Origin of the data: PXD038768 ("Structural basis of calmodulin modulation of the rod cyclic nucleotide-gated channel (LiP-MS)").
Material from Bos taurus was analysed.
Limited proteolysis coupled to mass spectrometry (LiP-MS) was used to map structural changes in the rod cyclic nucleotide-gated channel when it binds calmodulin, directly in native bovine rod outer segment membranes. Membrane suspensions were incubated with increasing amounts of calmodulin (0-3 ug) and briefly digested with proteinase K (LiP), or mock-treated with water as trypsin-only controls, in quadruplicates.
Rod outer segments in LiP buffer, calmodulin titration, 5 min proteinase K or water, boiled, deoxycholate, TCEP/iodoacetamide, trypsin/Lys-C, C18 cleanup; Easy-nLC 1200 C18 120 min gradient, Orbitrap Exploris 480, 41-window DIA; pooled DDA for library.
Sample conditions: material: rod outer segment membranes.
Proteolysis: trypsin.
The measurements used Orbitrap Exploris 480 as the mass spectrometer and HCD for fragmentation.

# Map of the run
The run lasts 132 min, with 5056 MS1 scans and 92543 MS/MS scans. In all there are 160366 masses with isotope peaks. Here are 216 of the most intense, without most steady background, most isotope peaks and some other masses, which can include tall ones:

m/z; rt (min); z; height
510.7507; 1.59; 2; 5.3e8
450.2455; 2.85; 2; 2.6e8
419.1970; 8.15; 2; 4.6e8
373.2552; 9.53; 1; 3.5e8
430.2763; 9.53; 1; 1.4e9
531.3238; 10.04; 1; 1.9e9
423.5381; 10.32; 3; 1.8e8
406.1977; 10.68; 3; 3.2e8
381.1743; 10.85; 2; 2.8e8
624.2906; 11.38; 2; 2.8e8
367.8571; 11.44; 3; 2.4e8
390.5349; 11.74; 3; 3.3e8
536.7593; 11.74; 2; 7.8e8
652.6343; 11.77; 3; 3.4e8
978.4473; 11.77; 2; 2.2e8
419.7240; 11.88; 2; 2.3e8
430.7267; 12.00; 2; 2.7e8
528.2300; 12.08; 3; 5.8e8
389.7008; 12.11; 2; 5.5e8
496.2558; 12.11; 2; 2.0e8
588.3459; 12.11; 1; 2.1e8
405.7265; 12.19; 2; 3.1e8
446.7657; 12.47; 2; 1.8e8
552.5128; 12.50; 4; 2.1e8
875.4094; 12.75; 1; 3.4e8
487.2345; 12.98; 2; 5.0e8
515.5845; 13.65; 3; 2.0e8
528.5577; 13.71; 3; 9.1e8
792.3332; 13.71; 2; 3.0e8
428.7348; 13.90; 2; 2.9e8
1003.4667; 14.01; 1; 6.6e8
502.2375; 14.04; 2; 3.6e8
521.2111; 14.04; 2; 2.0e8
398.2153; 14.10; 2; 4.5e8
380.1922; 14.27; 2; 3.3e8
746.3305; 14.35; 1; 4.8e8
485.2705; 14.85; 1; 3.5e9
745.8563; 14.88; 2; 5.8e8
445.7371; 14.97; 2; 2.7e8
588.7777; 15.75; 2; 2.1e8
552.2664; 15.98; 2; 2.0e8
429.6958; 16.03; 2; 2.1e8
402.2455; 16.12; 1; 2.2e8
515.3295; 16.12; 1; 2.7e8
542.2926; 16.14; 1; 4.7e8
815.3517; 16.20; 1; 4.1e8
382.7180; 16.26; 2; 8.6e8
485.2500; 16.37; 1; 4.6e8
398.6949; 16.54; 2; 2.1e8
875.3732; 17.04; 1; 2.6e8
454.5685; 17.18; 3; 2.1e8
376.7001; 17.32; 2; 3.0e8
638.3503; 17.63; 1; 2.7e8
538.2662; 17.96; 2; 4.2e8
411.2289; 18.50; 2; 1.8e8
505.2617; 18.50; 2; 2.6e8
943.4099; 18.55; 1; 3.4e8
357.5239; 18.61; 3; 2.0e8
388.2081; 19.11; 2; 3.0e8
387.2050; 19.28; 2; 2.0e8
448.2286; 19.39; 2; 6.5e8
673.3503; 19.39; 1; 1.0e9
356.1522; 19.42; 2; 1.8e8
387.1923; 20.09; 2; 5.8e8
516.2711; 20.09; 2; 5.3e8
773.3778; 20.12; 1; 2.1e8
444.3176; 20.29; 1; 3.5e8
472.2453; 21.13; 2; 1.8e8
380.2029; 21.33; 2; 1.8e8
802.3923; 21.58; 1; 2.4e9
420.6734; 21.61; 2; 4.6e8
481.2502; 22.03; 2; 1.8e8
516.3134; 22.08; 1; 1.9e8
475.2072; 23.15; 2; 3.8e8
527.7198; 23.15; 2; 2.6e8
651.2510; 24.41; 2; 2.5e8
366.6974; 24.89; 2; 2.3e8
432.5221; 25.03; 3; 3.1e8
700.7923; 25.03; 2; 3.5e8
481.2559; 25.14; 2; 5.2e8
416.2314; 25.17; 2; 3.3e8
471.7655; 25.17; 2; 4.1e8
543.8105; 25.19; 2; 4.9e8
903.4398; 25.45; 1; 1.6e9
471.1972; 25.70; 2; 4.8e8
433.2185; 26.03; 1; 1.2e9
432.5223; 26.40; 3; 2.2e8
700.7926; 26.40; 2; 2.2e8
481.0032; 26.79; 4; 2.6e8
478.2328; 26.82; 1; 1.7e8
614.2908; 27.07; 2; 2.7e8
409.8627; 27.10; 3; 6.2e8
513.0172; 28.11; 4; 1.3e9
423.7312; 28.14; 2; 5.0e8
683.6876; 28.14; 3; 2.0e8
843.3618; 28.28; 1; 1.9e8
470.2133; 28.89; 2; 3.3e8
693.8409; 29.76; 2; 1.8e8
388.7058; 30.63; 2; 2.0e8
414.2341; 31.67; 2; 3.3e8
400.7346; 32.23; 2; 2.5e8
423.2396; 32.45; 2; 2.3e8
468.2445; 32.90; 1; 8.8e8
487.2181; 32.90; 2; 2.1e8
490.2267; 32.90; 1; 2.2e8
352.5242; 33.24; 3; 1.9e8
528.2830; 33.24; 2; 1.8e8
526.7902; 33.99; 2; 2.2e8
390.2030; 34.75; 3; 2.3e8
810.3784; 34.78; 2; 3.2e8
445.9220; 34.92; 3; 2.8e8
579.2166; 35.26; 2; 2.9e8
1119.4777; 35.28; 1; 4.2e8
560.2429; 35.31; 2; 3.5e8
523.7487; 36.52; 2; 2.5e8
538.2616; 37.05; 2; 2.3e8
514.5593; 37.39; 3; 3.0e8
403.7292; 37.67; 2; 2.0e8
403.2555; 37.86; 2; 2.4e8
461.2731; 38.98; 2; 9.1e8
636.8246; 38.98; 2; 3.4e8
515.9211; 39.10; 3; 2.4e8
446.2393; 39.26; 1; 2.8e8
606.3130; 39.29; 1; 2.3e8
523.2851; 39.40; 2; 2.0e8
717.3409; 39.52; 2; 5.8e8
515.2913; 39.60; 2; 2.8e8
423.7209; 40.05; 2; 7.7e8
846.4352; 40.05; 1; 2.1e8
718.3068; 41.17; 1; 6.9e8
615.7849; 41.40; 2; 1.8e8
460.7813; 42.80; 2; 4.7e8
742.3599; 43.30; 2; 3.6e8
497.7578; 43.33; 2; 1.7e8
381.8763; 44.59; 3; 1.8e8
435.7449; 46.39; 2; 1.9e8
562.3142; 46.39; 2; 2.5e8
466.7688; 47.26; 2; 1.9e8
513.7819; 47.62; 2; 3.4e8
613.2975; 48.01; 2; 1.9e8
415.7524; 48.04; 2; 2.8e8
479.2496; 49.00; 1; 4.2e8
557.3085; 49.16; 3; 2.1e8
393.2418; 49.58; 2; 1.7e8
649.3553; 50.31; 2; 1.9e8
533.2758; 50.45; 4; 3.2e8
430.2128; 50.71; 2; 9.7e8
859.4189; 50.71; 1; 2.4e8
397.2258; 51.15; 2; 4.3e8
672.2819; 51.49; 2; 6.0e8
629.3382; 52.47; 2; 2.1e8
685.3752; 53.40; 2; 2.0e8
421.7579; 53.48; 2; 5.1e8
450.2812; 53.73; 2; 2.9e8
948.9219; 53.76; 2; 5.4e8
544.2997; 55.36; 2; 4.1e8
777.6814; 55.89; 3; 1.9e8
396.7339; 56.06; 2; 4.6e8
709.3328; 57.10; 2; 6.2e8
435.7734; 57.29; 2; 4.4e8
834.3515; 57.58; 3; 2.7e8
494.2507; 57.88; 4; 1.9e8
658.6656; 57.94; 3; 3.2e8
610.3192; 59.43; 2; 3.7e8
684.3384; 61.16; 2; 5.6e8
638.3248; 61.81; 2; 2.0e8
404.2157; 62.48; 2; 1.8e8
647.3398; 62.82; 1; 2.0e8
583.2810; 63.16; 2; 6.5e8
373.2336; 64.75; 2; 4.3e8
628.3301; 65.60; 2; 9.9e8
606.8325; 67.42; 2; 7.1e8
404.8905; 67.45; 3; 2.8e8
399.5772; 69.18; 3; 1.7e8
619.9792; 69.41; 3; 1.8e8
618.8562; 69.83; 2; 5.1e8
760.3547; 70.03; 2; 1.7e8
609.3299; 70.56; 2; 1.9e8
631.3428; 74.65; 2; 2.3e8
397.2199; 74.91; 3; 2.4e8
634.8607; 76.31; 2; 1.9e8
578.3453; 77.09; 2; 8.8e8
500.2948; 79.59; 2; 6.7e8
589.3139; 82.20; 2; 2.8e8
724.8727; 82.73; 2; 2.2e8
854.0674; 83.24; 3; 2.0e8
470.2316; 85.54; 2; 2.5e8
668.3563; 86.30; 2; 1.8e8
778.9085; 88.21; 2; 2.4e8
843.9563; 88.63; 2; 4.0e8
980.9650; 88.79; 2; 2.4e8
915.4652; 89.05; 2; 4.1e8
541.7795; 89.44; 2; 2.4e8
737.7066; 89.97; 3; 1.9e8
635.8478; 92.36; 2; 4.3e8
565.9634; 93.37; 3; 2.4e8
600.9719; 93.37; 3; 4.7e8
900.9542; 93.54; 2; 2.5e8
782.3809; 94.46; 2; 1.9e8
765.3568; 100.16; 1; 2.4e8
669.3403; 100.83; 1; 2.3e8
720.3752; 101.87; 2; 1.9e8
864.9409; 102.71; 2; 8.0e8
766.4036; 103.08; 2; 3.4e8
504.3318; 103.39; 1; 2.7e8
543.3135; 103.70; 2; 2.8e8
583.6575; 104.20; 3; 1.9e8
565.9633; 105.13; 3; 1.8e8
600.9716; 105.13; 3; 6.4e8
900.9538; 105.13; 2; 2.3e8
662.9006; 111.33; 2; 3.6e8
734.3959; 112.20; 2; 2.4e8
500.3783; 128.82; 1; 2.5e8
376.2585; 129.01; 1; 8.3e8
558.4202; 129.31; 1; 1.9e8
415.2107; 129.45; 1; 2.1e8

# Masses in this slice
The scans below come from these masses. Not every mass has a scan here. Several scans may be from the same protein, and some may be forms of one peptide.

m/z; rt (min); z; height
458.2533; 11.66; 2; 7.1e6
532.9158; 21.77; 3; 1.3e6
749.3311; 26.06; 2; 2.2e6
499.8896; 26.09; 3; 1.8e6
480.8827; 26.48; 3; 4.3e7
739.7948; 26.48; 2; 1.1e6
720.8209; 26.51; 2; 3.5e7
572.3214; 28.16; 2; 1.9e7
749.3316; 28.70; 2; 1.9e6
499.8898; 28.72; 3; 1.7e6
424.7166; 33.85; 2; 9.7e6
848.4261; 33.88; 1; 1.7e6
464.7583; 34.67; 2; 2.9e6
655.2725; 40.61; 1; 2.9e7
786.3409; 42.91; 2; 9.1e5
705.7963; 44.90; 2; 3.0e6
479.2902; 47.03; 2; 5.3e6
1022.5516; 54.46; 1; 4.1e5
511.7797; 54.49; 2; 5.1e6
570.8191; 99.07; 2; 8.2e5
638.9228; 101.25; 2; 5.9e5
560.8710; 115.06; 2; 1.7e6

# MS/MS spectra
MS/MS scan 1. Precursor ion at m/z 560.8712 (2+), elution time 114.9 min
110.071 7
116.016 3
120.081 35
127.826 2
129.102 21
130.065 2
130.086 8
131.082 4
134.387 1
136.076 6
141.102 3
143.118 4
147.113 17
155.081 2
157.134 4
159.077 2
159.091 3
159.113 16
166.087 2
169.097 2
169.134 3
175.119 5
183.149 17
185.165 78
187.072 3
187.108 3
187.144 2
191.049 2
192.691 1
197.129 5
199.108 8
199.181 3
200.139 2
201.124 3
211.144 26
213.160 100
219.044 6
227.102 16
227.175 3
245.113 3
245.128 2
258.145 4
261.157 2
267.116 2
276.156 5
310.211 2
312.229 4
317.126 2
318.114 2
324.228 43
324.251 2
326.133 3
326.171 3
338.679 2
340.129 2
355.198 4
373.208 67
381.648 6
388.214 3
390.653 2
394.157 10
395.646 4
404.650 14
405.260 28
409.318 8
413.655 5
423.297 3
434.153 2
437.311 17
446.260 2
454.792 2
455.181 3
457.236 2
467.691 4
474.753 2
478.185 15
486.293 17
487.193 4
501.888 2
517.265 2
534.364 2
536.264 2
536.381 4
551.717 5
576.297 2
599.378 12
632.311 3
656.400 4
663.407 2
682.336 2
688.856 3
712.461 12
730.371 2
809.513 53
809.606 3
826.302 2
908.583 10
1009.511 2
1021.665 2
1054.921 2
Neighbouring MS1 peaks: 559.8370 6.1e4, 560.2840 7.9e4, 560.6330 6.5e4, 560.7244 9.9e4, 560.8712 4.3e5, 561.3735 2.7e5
Top hit: VLVPLLLPEK, probability 99%
Marked peaks: 129.102 -> y(1)-H2O, 130.086 -> y(1)-NH3, 147.113 -> y(1), 169.134 -> VP-CO internal, 183.149 -> PL-CO internal, 185.165 -> a(2), 197.129 -> VP internal, 199.108 -> PE-CO internal, 199.181 -> LL-CO internal, 211.144 -> PL internal, 213.160 -> b(2), 227.102 -> PE internal, 227.175 -> LL internal, 258.145 -> y(2)-H2O, 276.156 -> y(2), 310.211 -> LVP internal, 312.229 -> b(3), 324.228 -> PLL internal, 355.198 -> y(3)-H2O, 373.208 -> y(3), 405.260 -> y(7)++, 423.297 -> LVPL internal, 437.311 -> PLLL internal, 454.792 -> y(8)++, 486.293 -> y(4), 534.364 -> PLLLP internal, 599.378 -> y(5), 663.407 -> PLLLPE internal, 712.461 -> y(6), 809.513 -> y(7), 908.583 -> y(8), 1021.665 -> y(9)

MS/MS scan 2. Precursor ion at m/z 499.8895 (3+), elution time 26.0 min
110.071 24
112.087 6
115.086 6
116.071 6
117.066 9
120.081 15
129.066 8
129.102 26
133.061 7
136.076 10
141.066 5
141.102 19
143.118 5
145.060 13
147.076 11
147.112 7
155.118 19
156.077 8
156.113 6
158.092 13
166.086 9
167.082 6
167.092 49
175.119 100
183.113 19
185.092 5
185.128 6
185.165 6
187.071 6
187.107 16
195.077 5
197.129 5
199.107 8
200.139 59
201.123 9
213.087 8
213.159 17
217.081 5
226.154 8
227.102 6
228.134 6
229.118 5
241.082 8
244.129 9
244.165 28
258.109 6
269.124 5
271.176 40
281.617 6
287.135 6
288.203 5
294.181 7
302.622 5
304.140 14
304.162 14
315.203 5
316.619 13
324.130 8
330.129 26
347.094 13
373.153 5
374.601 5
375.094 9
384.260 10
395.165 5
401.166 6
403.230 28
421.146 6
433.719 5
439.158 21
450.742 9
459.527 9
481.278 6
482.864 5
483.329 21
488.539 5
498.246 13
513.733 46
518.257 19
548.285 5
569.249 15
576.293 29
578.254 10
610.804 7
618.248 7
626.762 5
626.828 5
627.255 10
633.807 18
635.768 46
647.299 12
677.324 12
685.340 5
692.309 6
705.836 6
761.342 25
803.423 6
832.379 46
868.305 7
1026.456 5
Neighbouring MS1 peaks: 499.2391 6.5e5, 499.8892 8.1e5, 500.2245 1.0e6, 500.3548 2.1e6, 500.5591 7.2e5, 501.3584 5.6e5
Top hit: NIDEH(+57.02)ANEDVER, probability 90%
Marked peaks: 110.071 -> H immonium, 112.087 -> R-NH3 immonium, 158.092 -> y(1)-NH3, 175.119 -> y(1), 200.139 -> a(2), 228.134 -> b(2), 287.135 -> y(2)-NH3, 304.162 -> y(2), 395.165 -> EH(+57.02)A internal, 403.230 -> y(3), 421.146 -> DEH(+57.02)-H2O internal, 439.158 -> DEH(+57.02) internal, 513.733 -> y(8)++, 518.257 -> y(4), 569.249 -> y(9)-H2O++, 578.254 -> y(9)++, 626.762 -> y(10)-H2O++, 627.255 -> y(10)-NH3++, 635.768 -> y(10)++, 647.299 -> y(5), 692.309 -> y(11)++, 761.342 -> y(6), 832.379 -> y(7), 1026.456 -> y(8)

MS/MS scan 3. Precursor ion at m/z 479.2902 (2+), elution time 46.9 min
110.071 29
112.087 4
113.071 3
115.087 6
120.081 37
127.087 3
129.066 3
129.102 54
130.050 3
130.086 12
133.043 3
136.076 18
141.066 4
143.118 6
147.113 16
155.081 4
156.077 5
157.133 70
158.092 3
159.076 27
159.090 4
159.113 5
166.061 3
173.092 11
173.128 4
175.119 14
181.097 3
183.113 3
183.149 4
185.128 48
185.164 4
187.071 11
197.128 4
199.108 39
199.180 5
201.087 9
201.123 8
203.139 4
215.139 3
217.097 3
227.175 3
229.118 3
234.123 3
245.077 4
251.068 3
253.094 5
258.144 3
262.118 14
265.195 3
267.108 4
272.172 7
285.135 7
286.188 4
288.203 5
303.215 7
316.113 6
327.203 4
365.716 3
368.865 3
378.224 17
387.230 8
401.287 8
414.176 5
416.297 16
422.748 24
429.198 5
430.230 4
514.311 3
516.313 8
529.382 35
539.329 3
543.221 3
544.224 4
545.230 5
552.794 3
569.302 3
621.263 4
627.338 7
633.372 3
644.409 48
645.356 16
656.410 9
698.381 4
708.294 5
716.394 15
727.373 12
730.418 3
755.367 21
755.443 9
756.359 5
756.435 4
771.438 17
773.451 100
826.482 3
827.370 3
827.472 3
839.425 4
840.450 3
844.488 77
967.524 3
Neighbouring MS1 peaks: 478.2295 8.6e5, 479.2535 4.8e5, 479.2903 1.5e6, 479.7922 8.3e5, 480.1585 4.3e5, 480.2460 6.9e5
Top hit: LAEDILRK, probability 99%
Marked peaks: 112.087 -> R-NH3 immonium, 129.102 -> y(1)-H2O, 130.086 -> y(1)-NH3, 147.113 -> y(1), 157.133 -> a(2), 173.092 -> AE-CO internal, 185.128 -> b(2), 199.180 -> IL-CO internal, 201.087 -> AE internal, 201.123 -> DI-CO internal, 227.175 -> IL internal, 229.118 -> DI internal, 245.077 -> ED internal, 265.195 -> y(4)++, 286.188 -> y(2)-NH3, 303.215 -> y(2), 316.113 -> AED internal, 378.224 -> y(6)-H2O++, 387.230 -> y(6)++, 416.297 -> y(3), 422.748 -> y(7)++, 429.198 -> b(4), 529.382 -> y(4), 644.409 -> y(5), 755.443 -> y(6)-H2O, 773.451 -> y(6), 826.482 -> y(7)-H2O, 844.488 -> y(7)

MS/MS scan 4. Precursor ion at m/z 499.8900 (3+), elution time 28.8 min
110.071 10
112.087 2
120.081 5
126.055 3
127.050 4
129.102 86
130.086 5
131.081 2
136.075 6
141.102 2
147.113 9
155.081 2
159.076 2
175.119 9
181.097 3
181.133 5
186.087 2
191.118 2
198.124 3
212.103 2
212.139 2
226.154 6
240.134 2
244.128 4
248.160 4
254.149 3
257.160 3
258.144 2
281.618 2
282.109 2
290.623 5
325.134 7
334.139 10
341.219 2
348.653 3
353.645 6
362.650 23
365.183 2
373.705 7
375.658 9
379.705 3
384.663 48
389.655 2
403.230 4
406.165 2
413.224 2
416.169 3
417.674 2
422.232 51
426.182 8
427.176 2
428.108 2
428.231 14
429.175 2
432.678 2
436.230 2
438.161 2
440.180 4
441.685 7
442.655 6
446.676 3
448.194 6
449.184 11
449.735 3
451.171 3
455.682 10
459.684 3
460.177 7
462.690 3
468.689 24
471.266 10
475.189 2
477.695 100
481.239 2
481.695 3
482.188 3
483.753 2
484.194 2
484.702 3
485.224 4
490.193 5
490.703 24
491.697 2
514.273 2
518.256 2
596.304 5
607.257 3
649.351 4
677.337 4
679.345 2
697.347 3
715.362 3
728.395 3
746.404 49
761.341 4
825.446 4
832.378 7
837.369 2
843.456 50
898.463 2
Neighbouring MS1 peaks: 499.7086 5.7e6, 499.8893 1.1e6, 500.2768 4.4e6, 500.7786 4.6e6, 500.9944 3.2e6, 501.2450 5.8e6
Top hit: (+57.02)-NIDEHANEDVER, probability 35%
Marked peaks: 110.071 -> H immonium, 112.087 -> R-NH3 immonium, 175.119 -> y(1), 257.160 -> a(2), 325.134 -> b(5)-NH3++, 403.230 -> y(3), 417.674 -> b(7)-NH3++, 426.182 -> b(7)++, 482.188 -> b(8)-NH3++, 485.224 -> y(8)++, 490.703 -> b(8)++, 518.256 -> y(4), 607.257 -> y(10)++, 761.341 -> y(6), 832.378 -> y(7)

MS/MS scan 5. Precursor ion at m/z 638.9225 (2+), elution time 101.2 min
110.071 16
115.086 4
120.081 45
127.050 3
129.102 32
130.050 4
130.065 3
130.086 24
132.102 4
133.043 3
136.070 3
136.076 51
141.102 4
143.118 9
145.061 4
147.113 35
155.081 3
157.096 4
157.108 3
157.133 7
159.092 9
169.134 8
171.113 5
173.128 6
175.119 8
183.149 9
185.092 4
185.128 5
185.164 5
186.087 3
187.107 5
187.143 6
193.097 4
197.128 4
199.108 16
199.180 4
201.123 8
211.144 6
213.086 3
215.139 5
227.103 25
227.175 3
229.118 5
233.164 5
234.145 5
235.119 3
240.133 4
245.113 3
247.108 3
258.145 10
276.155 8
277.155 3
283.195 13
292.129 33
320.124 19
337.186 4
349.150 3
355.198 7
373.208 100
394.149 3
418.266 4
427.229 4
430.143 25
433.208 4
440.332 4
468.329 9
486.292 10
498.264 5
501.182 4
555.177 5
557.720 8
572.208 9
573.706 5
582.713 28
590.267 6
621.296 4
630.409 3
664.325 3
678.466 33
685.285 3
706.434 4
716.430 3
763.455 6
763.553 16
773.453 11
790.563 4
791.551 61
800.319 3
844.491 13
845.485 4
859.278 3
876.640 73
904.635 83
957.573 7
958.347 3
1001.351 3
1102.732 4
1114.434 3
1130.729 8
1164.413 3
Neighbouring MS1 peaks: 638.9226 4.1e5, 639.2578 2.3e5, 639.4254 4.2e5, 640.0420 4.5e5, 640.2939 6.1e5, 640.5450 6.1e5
Compared with scan 1, this peptide measures about 156.10 Da heavier. Recurring here: that scan's y(1), y(2), y(3) and y(4). Moved by the same mass: scan 1's b(3) to 468.329 (b(4) here).
Top hit: RVLVPLLLPEK, probability 99%
Marked peaks: 129.102 -> y(1)-H2O, 130.086 -> y(1)-NH3, 147.113 -> y(1), 258.145 -> y(2)-H2O, 276.155 -> y(2), 283.195 -> b(5)++, 355.198 -> y(3)-H2O, 373.208 -> y(3), 440.332 -> a(4), 468.329 -> b(4), 486.292 -> y(4), 630.409 -> prec-NH3++, 678.466 -> b(6), 763.553 -> a(7), 791.551 -> b(7), 876.640 -> a(8), 904.635 -> b(8), 1102.732 -> y(10)-H2O, 1130.729 -> b(10)

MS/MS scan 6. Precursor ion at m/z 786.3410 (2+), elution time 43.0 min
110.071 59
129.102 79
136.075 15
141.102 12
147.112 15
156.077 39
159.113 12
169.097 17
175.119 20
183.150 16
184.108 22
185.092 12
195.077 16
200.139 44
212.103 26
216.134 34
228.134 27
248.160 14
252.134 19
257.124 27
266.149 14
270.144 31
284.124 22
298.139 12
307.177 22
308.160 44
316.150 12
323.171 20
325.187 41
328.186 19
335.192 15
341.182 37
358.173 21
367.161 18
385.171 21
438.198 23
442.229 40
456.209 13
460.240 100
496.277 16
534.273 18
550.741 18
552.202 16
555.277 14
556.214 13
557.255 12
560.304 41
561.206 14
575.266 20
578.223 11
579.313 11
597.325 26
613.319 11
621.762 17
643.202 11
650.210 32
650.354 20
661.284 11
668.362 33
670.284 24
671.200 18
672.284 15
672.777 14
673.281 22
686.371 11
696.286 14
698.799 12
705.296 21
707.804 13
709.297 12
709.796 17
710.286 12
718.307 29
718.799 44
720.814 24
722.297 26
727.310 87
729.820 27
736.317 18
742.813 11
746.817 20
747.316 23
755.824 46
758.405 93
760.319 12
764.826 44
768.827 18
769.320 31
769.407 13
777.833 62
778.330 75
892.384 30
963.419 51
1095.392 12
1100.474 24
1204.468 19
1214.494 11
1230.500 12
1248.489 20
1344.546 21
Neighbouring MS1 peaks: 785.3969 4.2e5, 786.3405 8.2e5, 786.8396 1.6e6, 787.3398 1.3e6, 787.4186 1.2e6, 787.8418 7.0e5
Relative to scan 2, this peptide measures about 74.02 Da heavier. Shared peaks include scan 2's b(2). Moved by the same mass, divided by the ion's charge: that scan's y(8) to 1100.474 (y(9) here), y(8)++ to 550.741 (y(9)++ here), y(10)++ to 672.777 (y(11)++ here).
Top hit: NIDEHANEDVERM, probability 85%
Marked peaks: 110.071 -> H immonium, 200.139 -> a(2), 228.134 -> b(2), 534.273 -> y(4), 550.741 -> y(9)++, 672.777 -> y(11)++, 673.281 -> y(11)++ M+1, 777.833 -> prec-NH3++, 778.330 -> prec-NH3++ M+1, 892.384 -> y(7), 963.419 -> y(8), 1100.474 -> y(9), 1344.546 -> y(11)

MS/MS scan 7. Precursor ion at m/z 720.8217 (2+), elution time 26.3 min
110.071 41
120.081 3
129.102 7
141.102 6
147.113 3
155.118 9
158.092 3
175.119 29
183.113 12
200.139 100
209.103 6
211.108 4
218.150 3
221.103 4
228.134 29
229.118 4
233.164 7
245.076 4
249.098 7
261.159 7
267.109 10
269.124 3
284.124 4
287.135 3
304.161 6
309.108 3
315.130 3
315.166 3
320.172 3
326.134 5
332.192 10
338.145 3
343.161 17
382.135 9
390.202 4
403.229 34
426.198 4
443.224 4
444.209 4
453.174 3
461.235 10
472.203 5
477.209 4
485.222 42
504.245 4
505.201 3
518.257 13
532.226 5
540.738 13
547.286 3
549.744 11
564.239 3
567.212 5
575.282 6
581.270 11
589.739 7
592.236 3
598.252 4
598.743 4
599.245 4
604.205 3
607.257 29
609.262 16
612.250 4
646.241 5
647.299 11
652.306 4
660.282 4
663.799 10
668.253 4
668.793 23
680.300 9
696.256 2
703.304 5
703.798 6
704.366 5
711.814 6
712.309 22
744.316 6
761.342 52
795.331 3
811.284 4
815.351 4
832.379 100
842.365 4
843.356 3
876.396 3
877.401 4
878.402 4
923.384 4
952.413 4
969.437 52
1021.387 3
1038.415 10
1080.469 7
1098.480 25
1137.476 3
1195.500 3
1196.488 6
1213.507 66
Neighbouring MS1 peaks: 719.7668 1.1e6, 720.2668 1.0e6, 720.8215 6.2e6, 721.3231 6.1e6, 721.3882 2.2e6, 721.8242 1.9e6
Relative to scan 2, this peptide measures about 57.02 Da lighter. The peaks in common include scan 2's b(2), y(1), y(2), y(3), y(4), y(5), y(6) and y(7). Shifted by that mass, divided by the ion's charge: scan 2's y(8) to 969.437, y(8)++ to 485.222, y(9)++ to 549.744, y(10)++ to 607.257, y(11)++ to 663.799.
Top hit: NIDEHANEDVER, probability 99%
Marked peaks: 110.071 -> H immonium, 158.092 -> y(1)-NH3, 175.119 -> y(1), 200.139 -> a(2), 209.103 -> HA internal, 211.108 -> b(2)-NH3, 228.134 -> b(2), 229.118 -> ID internal, 245.076 -> DE internal, 249.098 -> EH-H2O internal, 267.109 -> EH internal, 287.135 -> y(2)-NH3, 304.161 -> y(2), 315.130 -> ANE internal, 315.166 -> a(3), 326.134 -> b(3)-NH3, 338.145 -> EHA internal, 343.161 -> b(3), 382.135 -> DEH internal, 403.229 -> y(3), 444.209 -> a(4), 453.174 -> DEHA internal, 472.203 -> b(4), 485.222 -> y(8)++, 518.257 -> y(4), 540.738 -> y(9)-H2O++, 549.744 -> y(9)++, 581.270 -> a(5), 592.236 -> b(5)-NH3, 598.252 -> y(10)-H2O++, 598.743 -> y(10)-NH3++, 599.245 -> y(10)-NH3++ M+1, 607.257 -> y(10)++, 609.262 -> b(5), 647.299 -> y(5), 652.306 -> a(6), 663.799 -> y(11)++, 680.300 -> b(6), 711.814 -> prec-H2O++, 712.309 -> prec-NH3++, 744.316 -> y(6)-NH3, 761.342 -> y(6), 815.351 -> y(7)-NH3, 832.379 -> y(7), 923.384 -> b(8), 952.413 -> y(8)-NH3, 969.437 -> y(8), 1021.387 -> b(9)-NH3, 1038.415 -> b(9), 1080.469 -> y(9)-H2O, 1098.480 -> y(9), 1137.476 -> b(10), 1195.500 -> y(10)-H2O, 1196.488 -> y(10)-NH3, 1213.507 -> y(10)

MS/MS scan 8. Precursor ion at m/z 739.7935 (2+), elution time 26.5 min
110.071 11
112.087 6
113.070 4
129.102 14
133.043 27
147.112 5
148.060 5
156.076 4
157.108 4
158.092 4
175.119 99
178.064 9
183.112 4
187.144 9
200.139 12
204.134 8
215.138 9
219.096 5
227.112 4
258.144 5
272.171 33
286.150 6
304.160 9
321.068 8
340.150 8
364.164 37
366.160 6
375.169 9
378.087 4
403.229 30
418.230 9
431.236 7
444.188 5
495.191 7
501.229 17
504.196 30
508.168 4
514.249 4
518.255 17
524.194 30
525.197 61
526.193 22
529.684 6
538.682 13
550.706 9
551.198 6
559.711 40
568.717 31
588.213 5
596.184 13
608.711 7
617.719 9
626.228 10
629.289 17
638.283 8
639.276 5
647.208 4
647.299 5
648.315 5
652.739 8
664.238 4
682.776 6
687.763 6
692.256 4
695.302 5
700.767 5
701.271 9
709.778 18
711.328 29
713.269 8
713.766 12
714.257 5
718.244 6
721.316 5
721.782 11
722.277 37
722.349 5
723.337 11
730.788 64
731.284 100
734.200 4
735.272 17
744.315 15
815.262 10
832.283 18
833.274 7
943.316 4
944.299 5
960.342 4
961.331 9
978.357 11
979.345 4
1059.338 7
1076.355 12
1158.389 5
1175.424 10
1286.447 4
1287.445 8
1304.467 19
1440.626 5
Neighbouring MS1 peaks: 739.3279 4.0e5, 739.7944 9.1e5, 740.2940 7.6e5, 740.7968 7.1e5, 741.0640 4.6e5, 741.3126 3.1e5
Top hit: no confident match

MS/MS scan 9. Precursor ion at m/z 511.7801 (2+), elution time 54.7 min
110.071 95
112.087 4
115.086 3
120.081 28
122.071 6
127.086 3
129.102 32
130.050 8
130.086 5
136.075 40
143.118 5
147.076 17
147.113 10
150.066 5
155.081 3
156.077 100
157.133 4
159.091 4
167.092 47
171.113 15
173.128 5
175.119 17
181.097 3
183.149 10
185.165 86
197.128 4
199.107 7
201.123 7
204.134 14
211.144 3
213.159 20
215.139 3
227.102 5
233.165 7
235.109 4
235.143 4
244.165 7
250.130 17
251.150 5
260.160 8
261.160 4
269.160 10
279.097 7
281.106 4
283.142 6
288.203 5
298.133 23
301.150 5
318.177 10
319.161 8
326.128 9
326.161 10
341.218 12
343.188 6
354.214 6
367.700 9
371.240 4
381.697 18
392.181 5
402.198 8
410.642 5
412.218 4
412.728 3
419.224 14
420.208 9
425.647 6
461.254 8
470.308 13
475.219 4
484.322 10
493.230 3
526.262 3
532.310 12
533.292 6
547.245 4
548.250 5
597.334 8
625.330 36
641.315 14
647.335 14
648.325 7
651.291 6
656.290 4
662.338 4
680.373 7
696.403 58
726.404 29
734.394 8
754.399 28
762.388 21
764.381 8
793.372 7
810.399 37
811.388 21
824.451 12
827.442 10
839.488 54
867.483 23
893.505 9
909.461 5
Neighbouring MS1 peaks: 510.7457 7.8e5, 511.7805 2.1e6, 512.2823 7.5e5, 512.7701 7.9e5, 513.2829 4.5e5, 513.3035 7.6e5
Top hit: LVYDITNGK, probability 99%
Marked peaks: 129.102 -> y(1)-H2O, 130.086 -> y(1)-NH3, 136.075 -> Y immonium, 147.113 -> y(1), 185.165 -> a(2), 204.134 -> y(2), 213.159 -> b(2), 301.150 -> y(3)-NH3, 318.177 -> y(3), 392.181 -> YDI internal, 402.198 -> y(4)-NH3, 419.224 -> y(4), 493.230 -> YDIT internal, 532.310 -> y(5), 647.335 -> y(6), 793.372 -> y(7)-NH3, 810.399 -> y(7), 909.461 -> y(8)

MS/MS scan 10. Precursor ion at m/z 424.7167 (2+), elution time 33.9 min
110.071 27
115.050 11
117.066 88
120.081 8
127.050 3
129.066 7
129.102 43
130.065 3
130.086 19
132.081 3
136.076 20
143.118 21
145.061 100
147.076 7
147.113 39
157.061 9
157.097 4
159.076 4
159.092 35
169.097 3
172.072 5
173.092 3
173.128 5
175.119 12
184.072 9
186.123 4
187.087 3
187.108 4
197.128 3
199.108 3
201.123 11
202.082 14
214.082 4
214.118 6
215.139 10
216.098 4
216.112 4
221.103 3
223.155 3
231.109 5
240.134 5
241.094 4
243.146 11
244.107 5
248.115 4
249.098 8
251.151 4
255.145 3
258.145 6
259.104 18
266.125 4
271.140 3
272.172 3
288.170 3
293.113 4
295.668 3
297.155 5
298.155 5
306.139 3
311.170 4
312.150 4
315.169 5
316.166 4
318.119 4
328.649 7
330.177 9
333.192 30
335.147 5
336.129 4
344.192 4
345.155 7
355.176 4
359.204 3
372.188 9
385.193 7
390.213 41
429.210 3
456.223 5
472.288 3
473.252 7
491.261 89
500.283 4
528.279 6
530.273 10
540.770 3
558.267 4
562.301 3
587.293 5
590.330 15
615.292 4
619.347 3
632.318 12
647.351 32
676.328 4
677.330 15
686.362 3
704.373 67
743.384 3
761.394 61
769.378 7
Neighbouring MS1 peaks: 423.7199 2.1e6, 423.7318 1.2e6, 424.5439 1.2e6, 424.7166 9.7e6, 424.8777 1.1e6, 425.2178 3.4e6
Top hit: SGGGVTGWK, probability 99%
Marked peaks: 115.050 -> GG internal, 117.066 -> a(2), 127.050 -> b(2)-H2O, 129.102 -> y(1)-H2O, 130.086 -> y(1)-NH3, 145.061 -> b(2), 147.113 -> y(1), 157.097 -> GV internal, 159.076 -> TG internal, 159.092 -> W immonium, 172.072 -> GGG internal, 173.128 -> VT-CO internal, 184.072 -> b(3)-H2O, 201.123 -> VT internal, 202.082 -> b(3), 214.118 -> GGV internal, 216.112 -> GW-CO internal, 231.109 -> a(4), 240.134 -> GVT-H2O internal, 241.094 -> b(4)-H2O, 244.107 -> GW internal, 258.145 -> GVT internal, 259.104 -> b(4), 271.140 -> GGGV internal, 295.668 -> y(5)++, 315.169 -> GGVT internal, 316.166 -> y(2)-NH3, 333.192 -> y(2), 345.155 -> TGW internal, 390.213 -> y(3), 473.252 -> y(4)-H2O, 491.261 -> y(4), 590.330 -> y(5), 647.351 -> y(6), 686.362 -> y(7)-H2O, 704.373 -> y(7), 743.384 -> y(8)-H2O, 761.394 -> y(8)

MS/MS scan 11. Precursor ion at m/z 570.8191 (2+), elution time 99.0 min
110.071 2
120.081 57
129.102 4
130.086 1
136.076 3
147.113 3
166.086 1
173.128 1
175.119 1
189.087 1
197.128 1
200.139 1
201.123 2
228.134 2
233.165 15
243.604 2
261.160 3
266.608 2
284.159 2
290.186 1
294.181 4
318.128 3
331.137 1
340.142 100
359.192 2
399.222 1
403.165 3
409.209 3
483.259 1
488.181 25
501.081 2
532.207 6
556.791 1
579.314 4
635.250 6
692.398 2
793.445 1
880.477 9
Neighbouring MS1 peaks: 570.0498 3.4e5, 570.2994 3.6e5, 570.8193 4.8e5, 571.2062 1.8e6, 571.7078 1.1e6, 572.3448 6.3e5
Top hit: FISTIGIDFK, probability 95%
Marked peaks: 120.081 -> F immonium, 129.102 -> y(1)-H2O, 130.086 -> y(1)-NH3, 147.113 -> y(1), 233.165 -> a(2), 261.160 -> b(2), 294.181 -> y(2), 359.192 -> STIG internal, 399.222 -> IGID internal, 409.209 -> y(3), 579.314 -> y(5), 692.398 -> y(6), 793.445 -> y(7), 880.477 -> y(8)

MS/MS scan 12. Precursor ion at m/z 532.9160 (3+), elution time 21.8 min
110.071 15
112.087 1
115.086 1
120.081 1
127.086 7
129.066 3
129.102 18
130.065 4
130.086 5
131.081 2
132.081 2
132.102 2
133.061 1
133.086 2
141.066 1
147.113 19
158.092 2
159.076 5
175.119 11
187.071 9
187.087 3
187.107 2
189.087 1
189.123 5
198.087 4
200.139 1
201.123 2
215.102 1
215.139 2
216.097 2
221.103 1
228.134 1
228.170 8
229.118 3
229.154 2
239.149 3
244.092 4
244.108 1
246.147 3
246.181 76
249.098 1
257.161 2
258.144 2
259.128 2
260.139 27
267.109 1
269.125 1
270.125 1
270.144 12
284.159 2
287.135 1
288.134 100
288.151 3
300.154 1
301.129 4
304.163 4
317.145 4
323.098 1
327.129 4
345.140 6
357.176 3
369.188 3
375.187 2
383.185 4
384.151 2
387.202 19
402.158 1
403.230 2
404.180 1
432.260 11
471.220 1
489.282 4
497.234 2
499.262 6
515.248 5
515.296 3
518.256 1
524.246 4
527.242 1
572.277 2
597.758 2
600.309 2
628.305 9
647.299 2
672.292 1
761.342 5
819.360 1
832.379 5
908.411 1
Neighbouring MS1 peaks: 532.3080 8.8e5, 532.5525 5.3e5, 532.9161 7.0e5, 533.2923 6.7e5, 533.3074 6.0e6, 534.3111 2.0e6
Relative to scan 2, this peptide measures about 99.08 Da heavier. Shared peaks include scan 2's y(1), y(2), y(3), y(4), y(5), y(6) and y(7).
Top hit: RNIDEHANEDVER, probability 90%
Marked peaks: 110.071 -> H immonium, 112.087 -> R-NH3 immonium, 158.092 -> y(1)-NH3, 175.119 -> y(1), 287.135 -> y(2)-NH3, 304.163 -> y(2), 383.185 -> b(6)++, 403.230 -> y(3), 499.262 -> b(4), 518.256 -> y(4), 527.242 -> prec-NH3+++, 597.758 -> b(10)++, 600.309 -> a(5), 628.305 -> b(5), 647.299 -> y(5), 761.342 -> y(6), 832.379 -> y(7)

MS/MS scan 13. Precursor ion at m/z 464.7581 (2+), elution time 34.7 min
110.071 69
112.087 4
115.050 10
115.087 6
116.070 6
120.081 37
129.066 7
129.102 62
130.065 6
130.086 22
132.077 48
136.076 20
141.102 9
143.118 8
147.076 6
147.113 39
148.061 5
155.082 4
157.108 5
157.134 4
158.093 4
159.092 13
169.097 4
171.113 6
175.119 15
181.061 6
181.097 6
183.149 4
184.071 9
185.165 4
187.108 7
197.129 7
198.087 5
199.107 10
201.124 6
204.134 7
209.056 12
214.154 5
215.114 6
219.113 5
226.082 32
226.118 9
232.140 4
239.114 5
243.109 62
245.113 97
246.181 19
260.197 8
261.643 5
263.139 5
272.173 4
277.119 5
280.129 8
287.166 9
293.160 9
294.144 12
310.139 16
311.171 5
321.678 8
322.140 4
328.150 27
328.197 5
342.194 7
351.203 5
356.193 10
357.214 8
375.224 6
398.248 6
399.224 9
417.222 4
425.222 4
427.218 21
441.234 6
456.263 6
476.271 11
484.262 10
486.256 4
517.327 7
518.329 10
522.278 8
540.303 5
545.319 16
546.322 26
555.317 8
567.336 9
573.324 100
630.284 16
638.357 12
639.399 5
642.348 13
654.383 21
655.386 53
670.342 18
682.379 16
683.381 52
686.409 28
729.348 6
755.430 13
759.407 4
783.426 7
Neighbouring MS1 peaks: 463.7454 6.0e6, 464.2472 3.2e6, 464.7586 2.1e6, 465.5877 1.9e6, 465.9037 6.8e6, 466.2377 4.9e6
Top hit: NQIPTEVK, probability 99%
Marked peaks: 129.102 -> y(1)-H2O, 130.086 -> y(1)-NH3, 147.113 -> y(1), 215.114 -> a(2), 226.082 -> b(2)-NH3, 243.109 -> b(2), 246.181 -> y(2), 287.166 -> y(5)++, 310.139 -> PTE-H2O internal, 328.150 -> PTE internal, 328.197 -> a(3), 356.193 -> b(3), 357.214 -> y(3)-H2O, 375.224 -> y(3), 399.224 -> y(7)-NH3++, 427.218 -> PTEV internal, 441.234 -> IPTE internal, 476.271 -> y(4), 555.317 -> y(5)-H2O, 573.324 -> y(5), 686.409 -> y(6)

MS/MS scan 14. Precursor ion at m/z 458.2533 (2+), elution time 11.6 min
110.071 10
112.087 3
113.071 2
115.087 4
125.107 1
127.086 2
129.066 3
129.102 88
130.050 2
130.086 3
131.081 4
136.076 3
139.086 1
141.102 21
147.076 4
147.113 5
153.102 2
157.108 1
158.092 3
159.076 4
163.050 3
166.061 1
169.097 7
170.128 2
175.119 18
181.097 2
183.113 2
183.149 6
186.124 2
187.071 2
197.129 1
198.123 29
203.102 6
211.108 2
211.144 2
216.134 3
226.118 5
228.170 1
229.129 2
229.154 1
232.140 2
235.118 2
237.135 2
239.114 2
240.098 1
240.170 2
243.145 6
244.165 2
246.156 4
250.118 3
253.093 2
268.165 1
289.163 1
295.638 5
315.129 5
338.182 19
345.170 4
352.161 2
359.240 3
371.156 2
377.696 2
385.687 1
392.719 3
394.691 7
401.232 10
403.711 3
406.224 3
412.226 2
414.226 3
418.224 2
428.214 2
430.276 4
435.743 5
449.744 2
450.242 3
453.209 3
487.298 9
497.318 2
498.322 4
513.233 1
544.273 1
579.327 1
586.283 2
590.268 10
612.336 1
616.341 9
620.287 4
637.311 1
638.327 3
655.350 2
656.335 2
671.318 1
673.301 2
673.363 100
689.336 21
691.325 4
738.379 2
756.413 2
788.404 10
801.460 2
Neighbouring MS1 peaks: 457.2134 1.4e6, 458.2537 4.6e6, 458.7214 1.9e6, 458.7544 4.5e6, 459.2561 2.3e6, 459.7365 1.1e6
Top hit: (+57.02)-GKGEQIAR, probability 80%
Marked peaks: 112.087 -> R-NH3 immonium, 157.108 -> y(1)-H2O, 158.092 -> y(1)-NH3, 175.119 -> y(1), 226.118 -> b(2)-NH3, 229.129 -> y(2)-NH3, 243.145 -> b(2), 246.156 -> y(2), 315.129 -> GEQ internal, 359.240 -> y(3), 392.719 -> y(7)-NH3++, 401.232 -> y(7)++, 428.214 -> GEQI internal, 449.744 -> prec-NH3++, 450.242 -> prec-NH3++ M+1, 487.298 -> y(4), 616.341 -> y(5), 655.350 -> y(6)-H2O, 656.335 -> y(6)-NH3, 673.363 -> y(6), 801.460 -> y(7)

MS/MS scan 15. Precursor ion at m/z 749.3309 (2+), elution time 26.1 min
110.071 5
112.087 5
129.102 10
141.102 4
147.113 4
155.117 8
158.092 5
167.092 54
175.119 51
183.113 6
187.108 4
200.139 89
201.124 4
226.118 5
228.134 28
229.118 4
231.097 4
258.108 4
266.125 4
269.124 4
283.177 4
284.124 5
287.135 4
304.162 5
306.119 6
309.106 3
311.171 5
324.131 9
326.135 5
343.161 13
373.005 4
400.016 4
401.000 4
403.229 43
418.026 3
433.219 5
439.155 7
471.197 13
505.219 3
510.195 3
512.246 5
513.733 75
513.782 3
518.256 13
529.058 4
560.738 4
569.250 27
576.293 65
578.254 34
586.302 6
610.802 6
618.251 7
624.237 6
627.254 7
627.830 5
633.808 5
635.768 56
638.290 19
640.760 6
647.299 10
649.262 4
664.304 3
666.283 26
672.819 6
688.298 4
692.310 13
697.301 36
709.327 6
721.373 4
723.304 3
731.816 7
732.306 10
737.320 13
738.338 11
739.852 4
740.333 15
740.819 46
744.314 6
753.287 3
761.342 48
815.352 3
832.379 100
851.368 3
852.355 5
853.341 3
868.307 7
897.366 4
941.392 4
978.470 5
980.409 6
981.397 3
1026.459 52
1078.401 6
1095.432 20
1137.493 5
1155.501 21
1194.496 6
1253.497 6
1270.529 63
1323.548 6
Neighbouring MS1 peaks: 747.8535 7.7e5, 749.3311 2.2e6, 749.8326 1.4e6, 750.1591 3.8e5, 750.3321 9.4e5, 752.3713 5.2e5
The same neutral mass as scan 2, at another charge and at about the same time. Recurring here: that scan's y(5), y(6), y(7), y(8), y(8)++, y(9)++, y(10)++ and y(11)++.
Top hit: NIDEH(+57.02)ANEDVER, probability 75%
Marked peaks: 110.071 -> H immonium, 112.087 -> R-NH3 immonium, 158.092 -> y(1)-NH3, 175.119 -> y(1), 200.139 -> a(2), 201.124 -> ID-CO internal, 228.134 -> b(2), 229.118 -> ID internal, 266.125 -> H(+57.02)A internal, 287.135 -> y(2)-NH3, 304.162 -> y(2), 306.119 -> EH(+57.02)-H2O internal, 324.131 -> EH(+57.02) internal, 326.135 -> b(3)-NH3, 343.161 -> b(3), 403.229 -> y(3), 439.155 -> DEH(+57.02) internal, 505.219 -> y(8)-NH3++, 510.195 -> DEH(+57.02)A internal, 513.733 -> y(8)++, 518.256 -> y(4), 569.250 -> y(9)-H2O++, 578.254 -> y(9)++, 627.254 -> y(10)-NH3++, 635.768 -> y(10)++, 638.290 -> a(5), 647.299 -> y(5), 649.262 -> b(5)-NH3, 666.283 -> b(5), 692.310 -> y(11)++, 709.327 -> a(6), 737.320 -> b(6), 740.333 -> prec-H2O++, 740.819 -> prec-NH3++, 744.314 -> y(6)-NH3, 761.342 -> y(6), 815.352 -> y(7)-NH3, 832.379 -> y(7), 851.368 -> b(7), 980.409 -> b(8), 1026.459 -> y(8), 1078.401 -> b(9)-NH3, 1095.432 -> b(9), 1137.493 -> y(9)-H2O, 1155.501 -> y(9), 1194.496 -> b(10), 1253.497 -> y(10)-NH3, 1270.529 -> y(10), 1323.548 -> b(11)

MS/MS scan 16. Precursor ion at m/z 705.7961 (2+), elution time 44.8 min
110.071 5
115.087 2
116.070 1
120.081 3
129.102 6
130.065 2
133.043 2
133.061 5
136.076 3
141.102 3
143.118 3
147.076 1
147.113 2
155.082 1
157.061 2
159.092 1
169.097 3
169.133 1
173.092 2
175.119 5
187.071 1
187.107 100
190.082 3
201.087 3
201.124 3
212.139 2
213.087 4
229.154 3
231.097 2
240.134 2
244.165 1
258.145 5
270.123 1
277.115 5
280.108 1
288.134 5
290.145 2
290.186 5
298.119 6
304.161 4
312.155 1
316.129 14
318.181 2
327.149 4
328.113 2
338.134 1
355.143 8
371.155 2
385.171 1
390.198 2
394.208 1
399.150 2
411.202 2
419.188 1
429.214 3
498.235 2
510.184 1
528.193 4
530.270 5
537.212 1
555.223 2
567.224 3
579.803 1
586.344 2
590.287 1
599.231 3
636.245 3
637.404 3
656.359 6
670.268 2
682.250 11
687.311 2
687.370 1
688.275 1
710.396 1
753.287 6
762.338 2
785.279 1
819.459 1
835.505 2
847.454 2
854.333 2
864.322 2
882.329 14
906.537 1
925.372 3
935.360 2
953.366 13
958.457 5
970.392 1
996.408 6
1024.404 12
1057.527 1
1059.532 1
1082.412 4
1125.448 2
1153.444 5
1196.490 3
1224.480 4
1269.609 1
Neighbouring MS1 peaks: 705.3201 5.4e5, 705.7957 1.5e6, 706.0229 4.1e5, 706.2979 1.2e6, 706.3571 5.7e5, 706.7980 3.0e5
Top hit: no confident match

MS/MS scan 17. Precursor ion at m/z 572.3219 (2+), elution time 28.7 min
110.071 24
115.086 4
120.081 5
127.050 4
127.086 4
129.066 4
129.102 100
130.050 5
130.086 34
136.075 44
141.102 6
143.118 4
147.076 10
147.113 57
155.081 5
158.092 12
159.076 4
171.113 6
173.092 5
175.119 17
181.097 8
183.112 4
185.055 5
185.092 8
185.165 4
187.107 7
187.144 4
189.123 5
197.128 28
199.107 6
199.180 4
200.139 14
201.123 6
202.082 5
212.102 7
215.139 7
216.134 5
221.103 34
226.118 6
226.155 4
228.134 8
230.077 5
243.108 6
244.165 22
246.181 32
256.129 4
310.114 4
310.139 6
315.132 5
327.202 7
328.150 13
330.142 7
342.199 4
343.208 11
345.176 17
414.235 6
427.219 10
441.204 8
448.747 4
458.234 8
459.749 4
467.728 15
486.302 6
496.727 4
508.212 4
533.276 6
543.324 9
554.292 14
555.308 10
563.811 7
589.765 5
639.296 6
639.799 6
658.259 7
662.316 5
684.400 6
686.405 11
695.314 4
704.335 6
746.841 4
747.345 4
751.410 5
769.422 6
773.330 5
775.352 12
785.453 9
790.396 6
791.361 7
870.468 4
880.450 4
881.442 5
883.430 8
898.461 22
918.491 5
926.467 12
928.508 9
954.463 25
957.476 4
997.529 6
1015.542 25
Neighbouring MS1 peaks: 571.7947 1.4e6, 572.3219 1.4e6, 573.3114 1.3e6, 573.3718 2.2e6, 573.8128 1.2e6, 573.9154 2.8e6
Compared with scan 13, the neutral mass is about 215.13 Da heavier. Shared peaks include scan 13's y(1), y(2) and y(6). Moved by the same mass: that scan's b(2) to 458.234 (b(4) here).
Top hit: KSNQIPTEVK, probability 99%
Marked peaks: 129.102 -> y(1)-H2O, 130.086 -> y(1)-NH3, 147.113 -> y(1), 199.107 -> b(2)-NH3, 216.134 -> b(2), 246.181 -> y(2), 310.139 -> PTE-H2O internal, 328.150 -> PTE internal, 330.142 -> SNQ internal, 427.219 -> PTEV internal, 441.204 -> b(4)-NH3, 458.234 -> b(4), 554.292 -> b(5)-NH3, 555.308 -> y(5)-H2O, 563.811 -> prec-NH3++, 686.405 -> y(6), 751.410 -> b(7)-H2O, 769.422 -> b(7), 870.468 -> a(8), 880.450 -> b(8)-H2O, 881.442 -> b(8)-NH3, 898.461 -> b(8), 928.508 -> y(8), 997.529 -> b(9), 1015.542 -> y(9)

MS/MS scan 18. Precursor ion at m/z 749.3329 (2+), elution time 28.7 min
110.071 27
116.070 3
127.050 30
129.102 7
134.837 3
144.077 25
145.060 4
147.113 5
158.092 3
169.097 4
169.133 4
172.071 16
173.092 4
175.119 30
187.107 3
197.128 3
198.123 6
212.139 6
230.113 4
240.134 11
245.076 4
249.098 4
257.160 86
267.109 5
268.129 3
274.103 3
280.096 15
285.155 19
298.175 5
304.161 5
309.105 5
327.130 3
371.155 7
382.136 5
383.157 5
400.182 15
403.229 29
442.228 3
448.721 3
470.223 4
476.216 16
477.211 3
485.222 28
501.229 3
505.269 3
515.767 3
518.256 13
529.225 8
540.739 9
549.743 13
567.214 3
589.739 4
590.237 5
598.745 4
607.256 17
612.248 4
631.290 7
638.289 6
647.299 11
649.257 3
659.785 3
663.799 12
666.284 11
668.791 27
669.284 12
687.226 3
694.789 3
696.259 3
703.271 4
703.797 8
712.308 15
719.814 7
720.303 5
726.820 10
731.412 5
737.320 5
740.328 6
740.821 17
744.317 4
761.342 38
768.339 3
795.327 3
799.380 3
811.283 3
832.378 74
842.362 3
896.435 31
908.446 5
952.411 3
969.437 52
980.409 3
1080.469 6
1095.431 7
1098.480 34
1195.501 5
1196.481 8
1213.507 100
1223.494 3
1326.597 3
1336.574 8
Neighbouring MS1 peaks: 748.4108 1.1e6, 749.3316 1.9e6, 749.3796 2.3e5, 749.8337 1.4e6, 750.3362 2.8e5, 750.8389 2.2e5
The same neutral mass as scan 2, in a different charge state, but 3 min later. A modification may sit on another residue here, which would move the fragments between the two sites. Recurring here: scan 2's y(1), y(2), y(3), y(4), y(5), y(6) and y(7).
Top hit: (+57.02)-NIDEHANEDVER, probability 80%
Marked peaks: 110.071 -> H immonium, 144.077 -> a(1), 158.092 -> y(1)-NH3, 172.071 -> b(1), 175.119 -> y(1), 245.076 -> DE internal, 249.098 -> EH-H2O internal, 257.160 -> a(2), 267.109 -> EH internal, 268.129 -> b(2)-NH3, 285.155 -> b(2), 304.161 -> y(2), 382.136 -> DEH internal, 383.157 -> b(3)-NH3, 400.182 -> b(3), 403.229 -> y(3), 476.216 -> y(8)-H2O++, 485.222 -> y(8)++, 501.229 -> y(4)-NH3, 518.256 -> y(4), 529.225 -> b(4), 540.739 -> y(9)-H2O++, 549.743 -> y(9)++, 598.745 -> y(10)-NH3++, 607.256 -> y(10)++, 638.289 -> a(5), 647.299 -> y(5), 649.257 -> b(5)-NH3, 663.799 -> y(11)++, 666.284 -> b(5), 737.320 -> b(6), 740.328 -> prec-H2O++, 740.821 -> prec-NH3++, 744.317 -> y(6)-NH3, 761.342 -> y(6), 832.378 -> y(7), 952.411 -> y(8)-NH3, 969.437 -> y(8), 980.409 -> b(8), 1080.469 -> y(9)-H2O, 1095.431 -> b(9), 1098.480 -> y(9), 1195.501 -> y(10)-H2O, 1196.481 -> y(10)-NH3, 1213.507 -> y(10), 1326.597 -> y(11)

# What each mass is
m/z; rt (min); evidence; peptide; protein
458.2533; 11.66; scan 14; (+57.02)-GKGEQIAR (uncertain); RAB10, if the peptide is right
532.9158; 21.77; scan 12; RNIDEHANEDVER; RAB10
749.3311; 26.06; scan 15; NIDEH(+57.02)ANEDVER (uncertain); RAB10, if the peptide is right
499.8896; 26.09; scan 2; NIDEH(+57.02)ANEDVER; RAB10
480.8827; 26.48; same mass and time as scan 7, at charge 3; NIDEHANEDVER; RAB10
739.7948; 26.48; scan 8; unassigned; -
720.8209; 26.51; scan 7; NIDEHANEDVER; RAB10
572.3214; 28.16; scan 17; KSNQIPTEVK; FUNDC2
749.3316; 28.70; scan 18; (+57.02)-NIDEHANEDVER (uncertain); RAB10, if the peptide is right
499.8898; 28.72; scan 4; (+57.02)-NIDEHANEDVER (only a guess); RAB10, if the peptide is right
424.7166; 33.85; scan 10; SGGGVTGWK; RAB10
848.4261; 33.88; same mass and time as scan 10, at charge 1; SGGGVTGWK; RAB10
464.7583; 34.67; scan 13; NQIPTEVK; FUNDC2
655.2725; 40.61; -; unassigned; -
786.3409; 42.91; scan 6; NIDEHANEDVERM; RAB10
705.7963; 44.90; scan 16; unassigned; -
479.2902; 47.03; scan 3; LAEDILRK; RAB10
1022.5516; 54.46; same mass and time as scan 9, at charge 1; LVYDITNGK; RAB10
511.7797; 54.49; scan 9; LVYDITNGK; RAB10
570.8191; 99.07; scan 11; FISTIGIDFK; RAB10 (or a close relative)
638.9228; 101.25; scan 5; RVLVPLLLPEK; MPDU1
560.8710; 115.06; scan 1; VLVPLLLPEK; MPDU1

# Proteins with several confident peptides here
- Scans 1 and 5: 2 peptides of Mannose-P-dolichol utilization defect 1 protein (MPDU1, Q148D6). These scans cover residues 11-21 of its 246 residues.
- Scans 2, 3, 6, 7, 9, 10, 11 and 12: 7 peptides of small monomeric GTPase (RAB10, A6QLS9). These scans cover residues 38-47, 87-95, 105-118, 166-173 and 188-196 of its 200 residues. 1 of the peptides could also come from a close relative. Scans 4, 14, 15 and 18 may belong here too.
- Scans 13 and 17: 2 peptides of FUN14 domain-containing protein 2 (FUNDC2, Q8MJN0). These scans cover residues 151-160 of its 190 residues.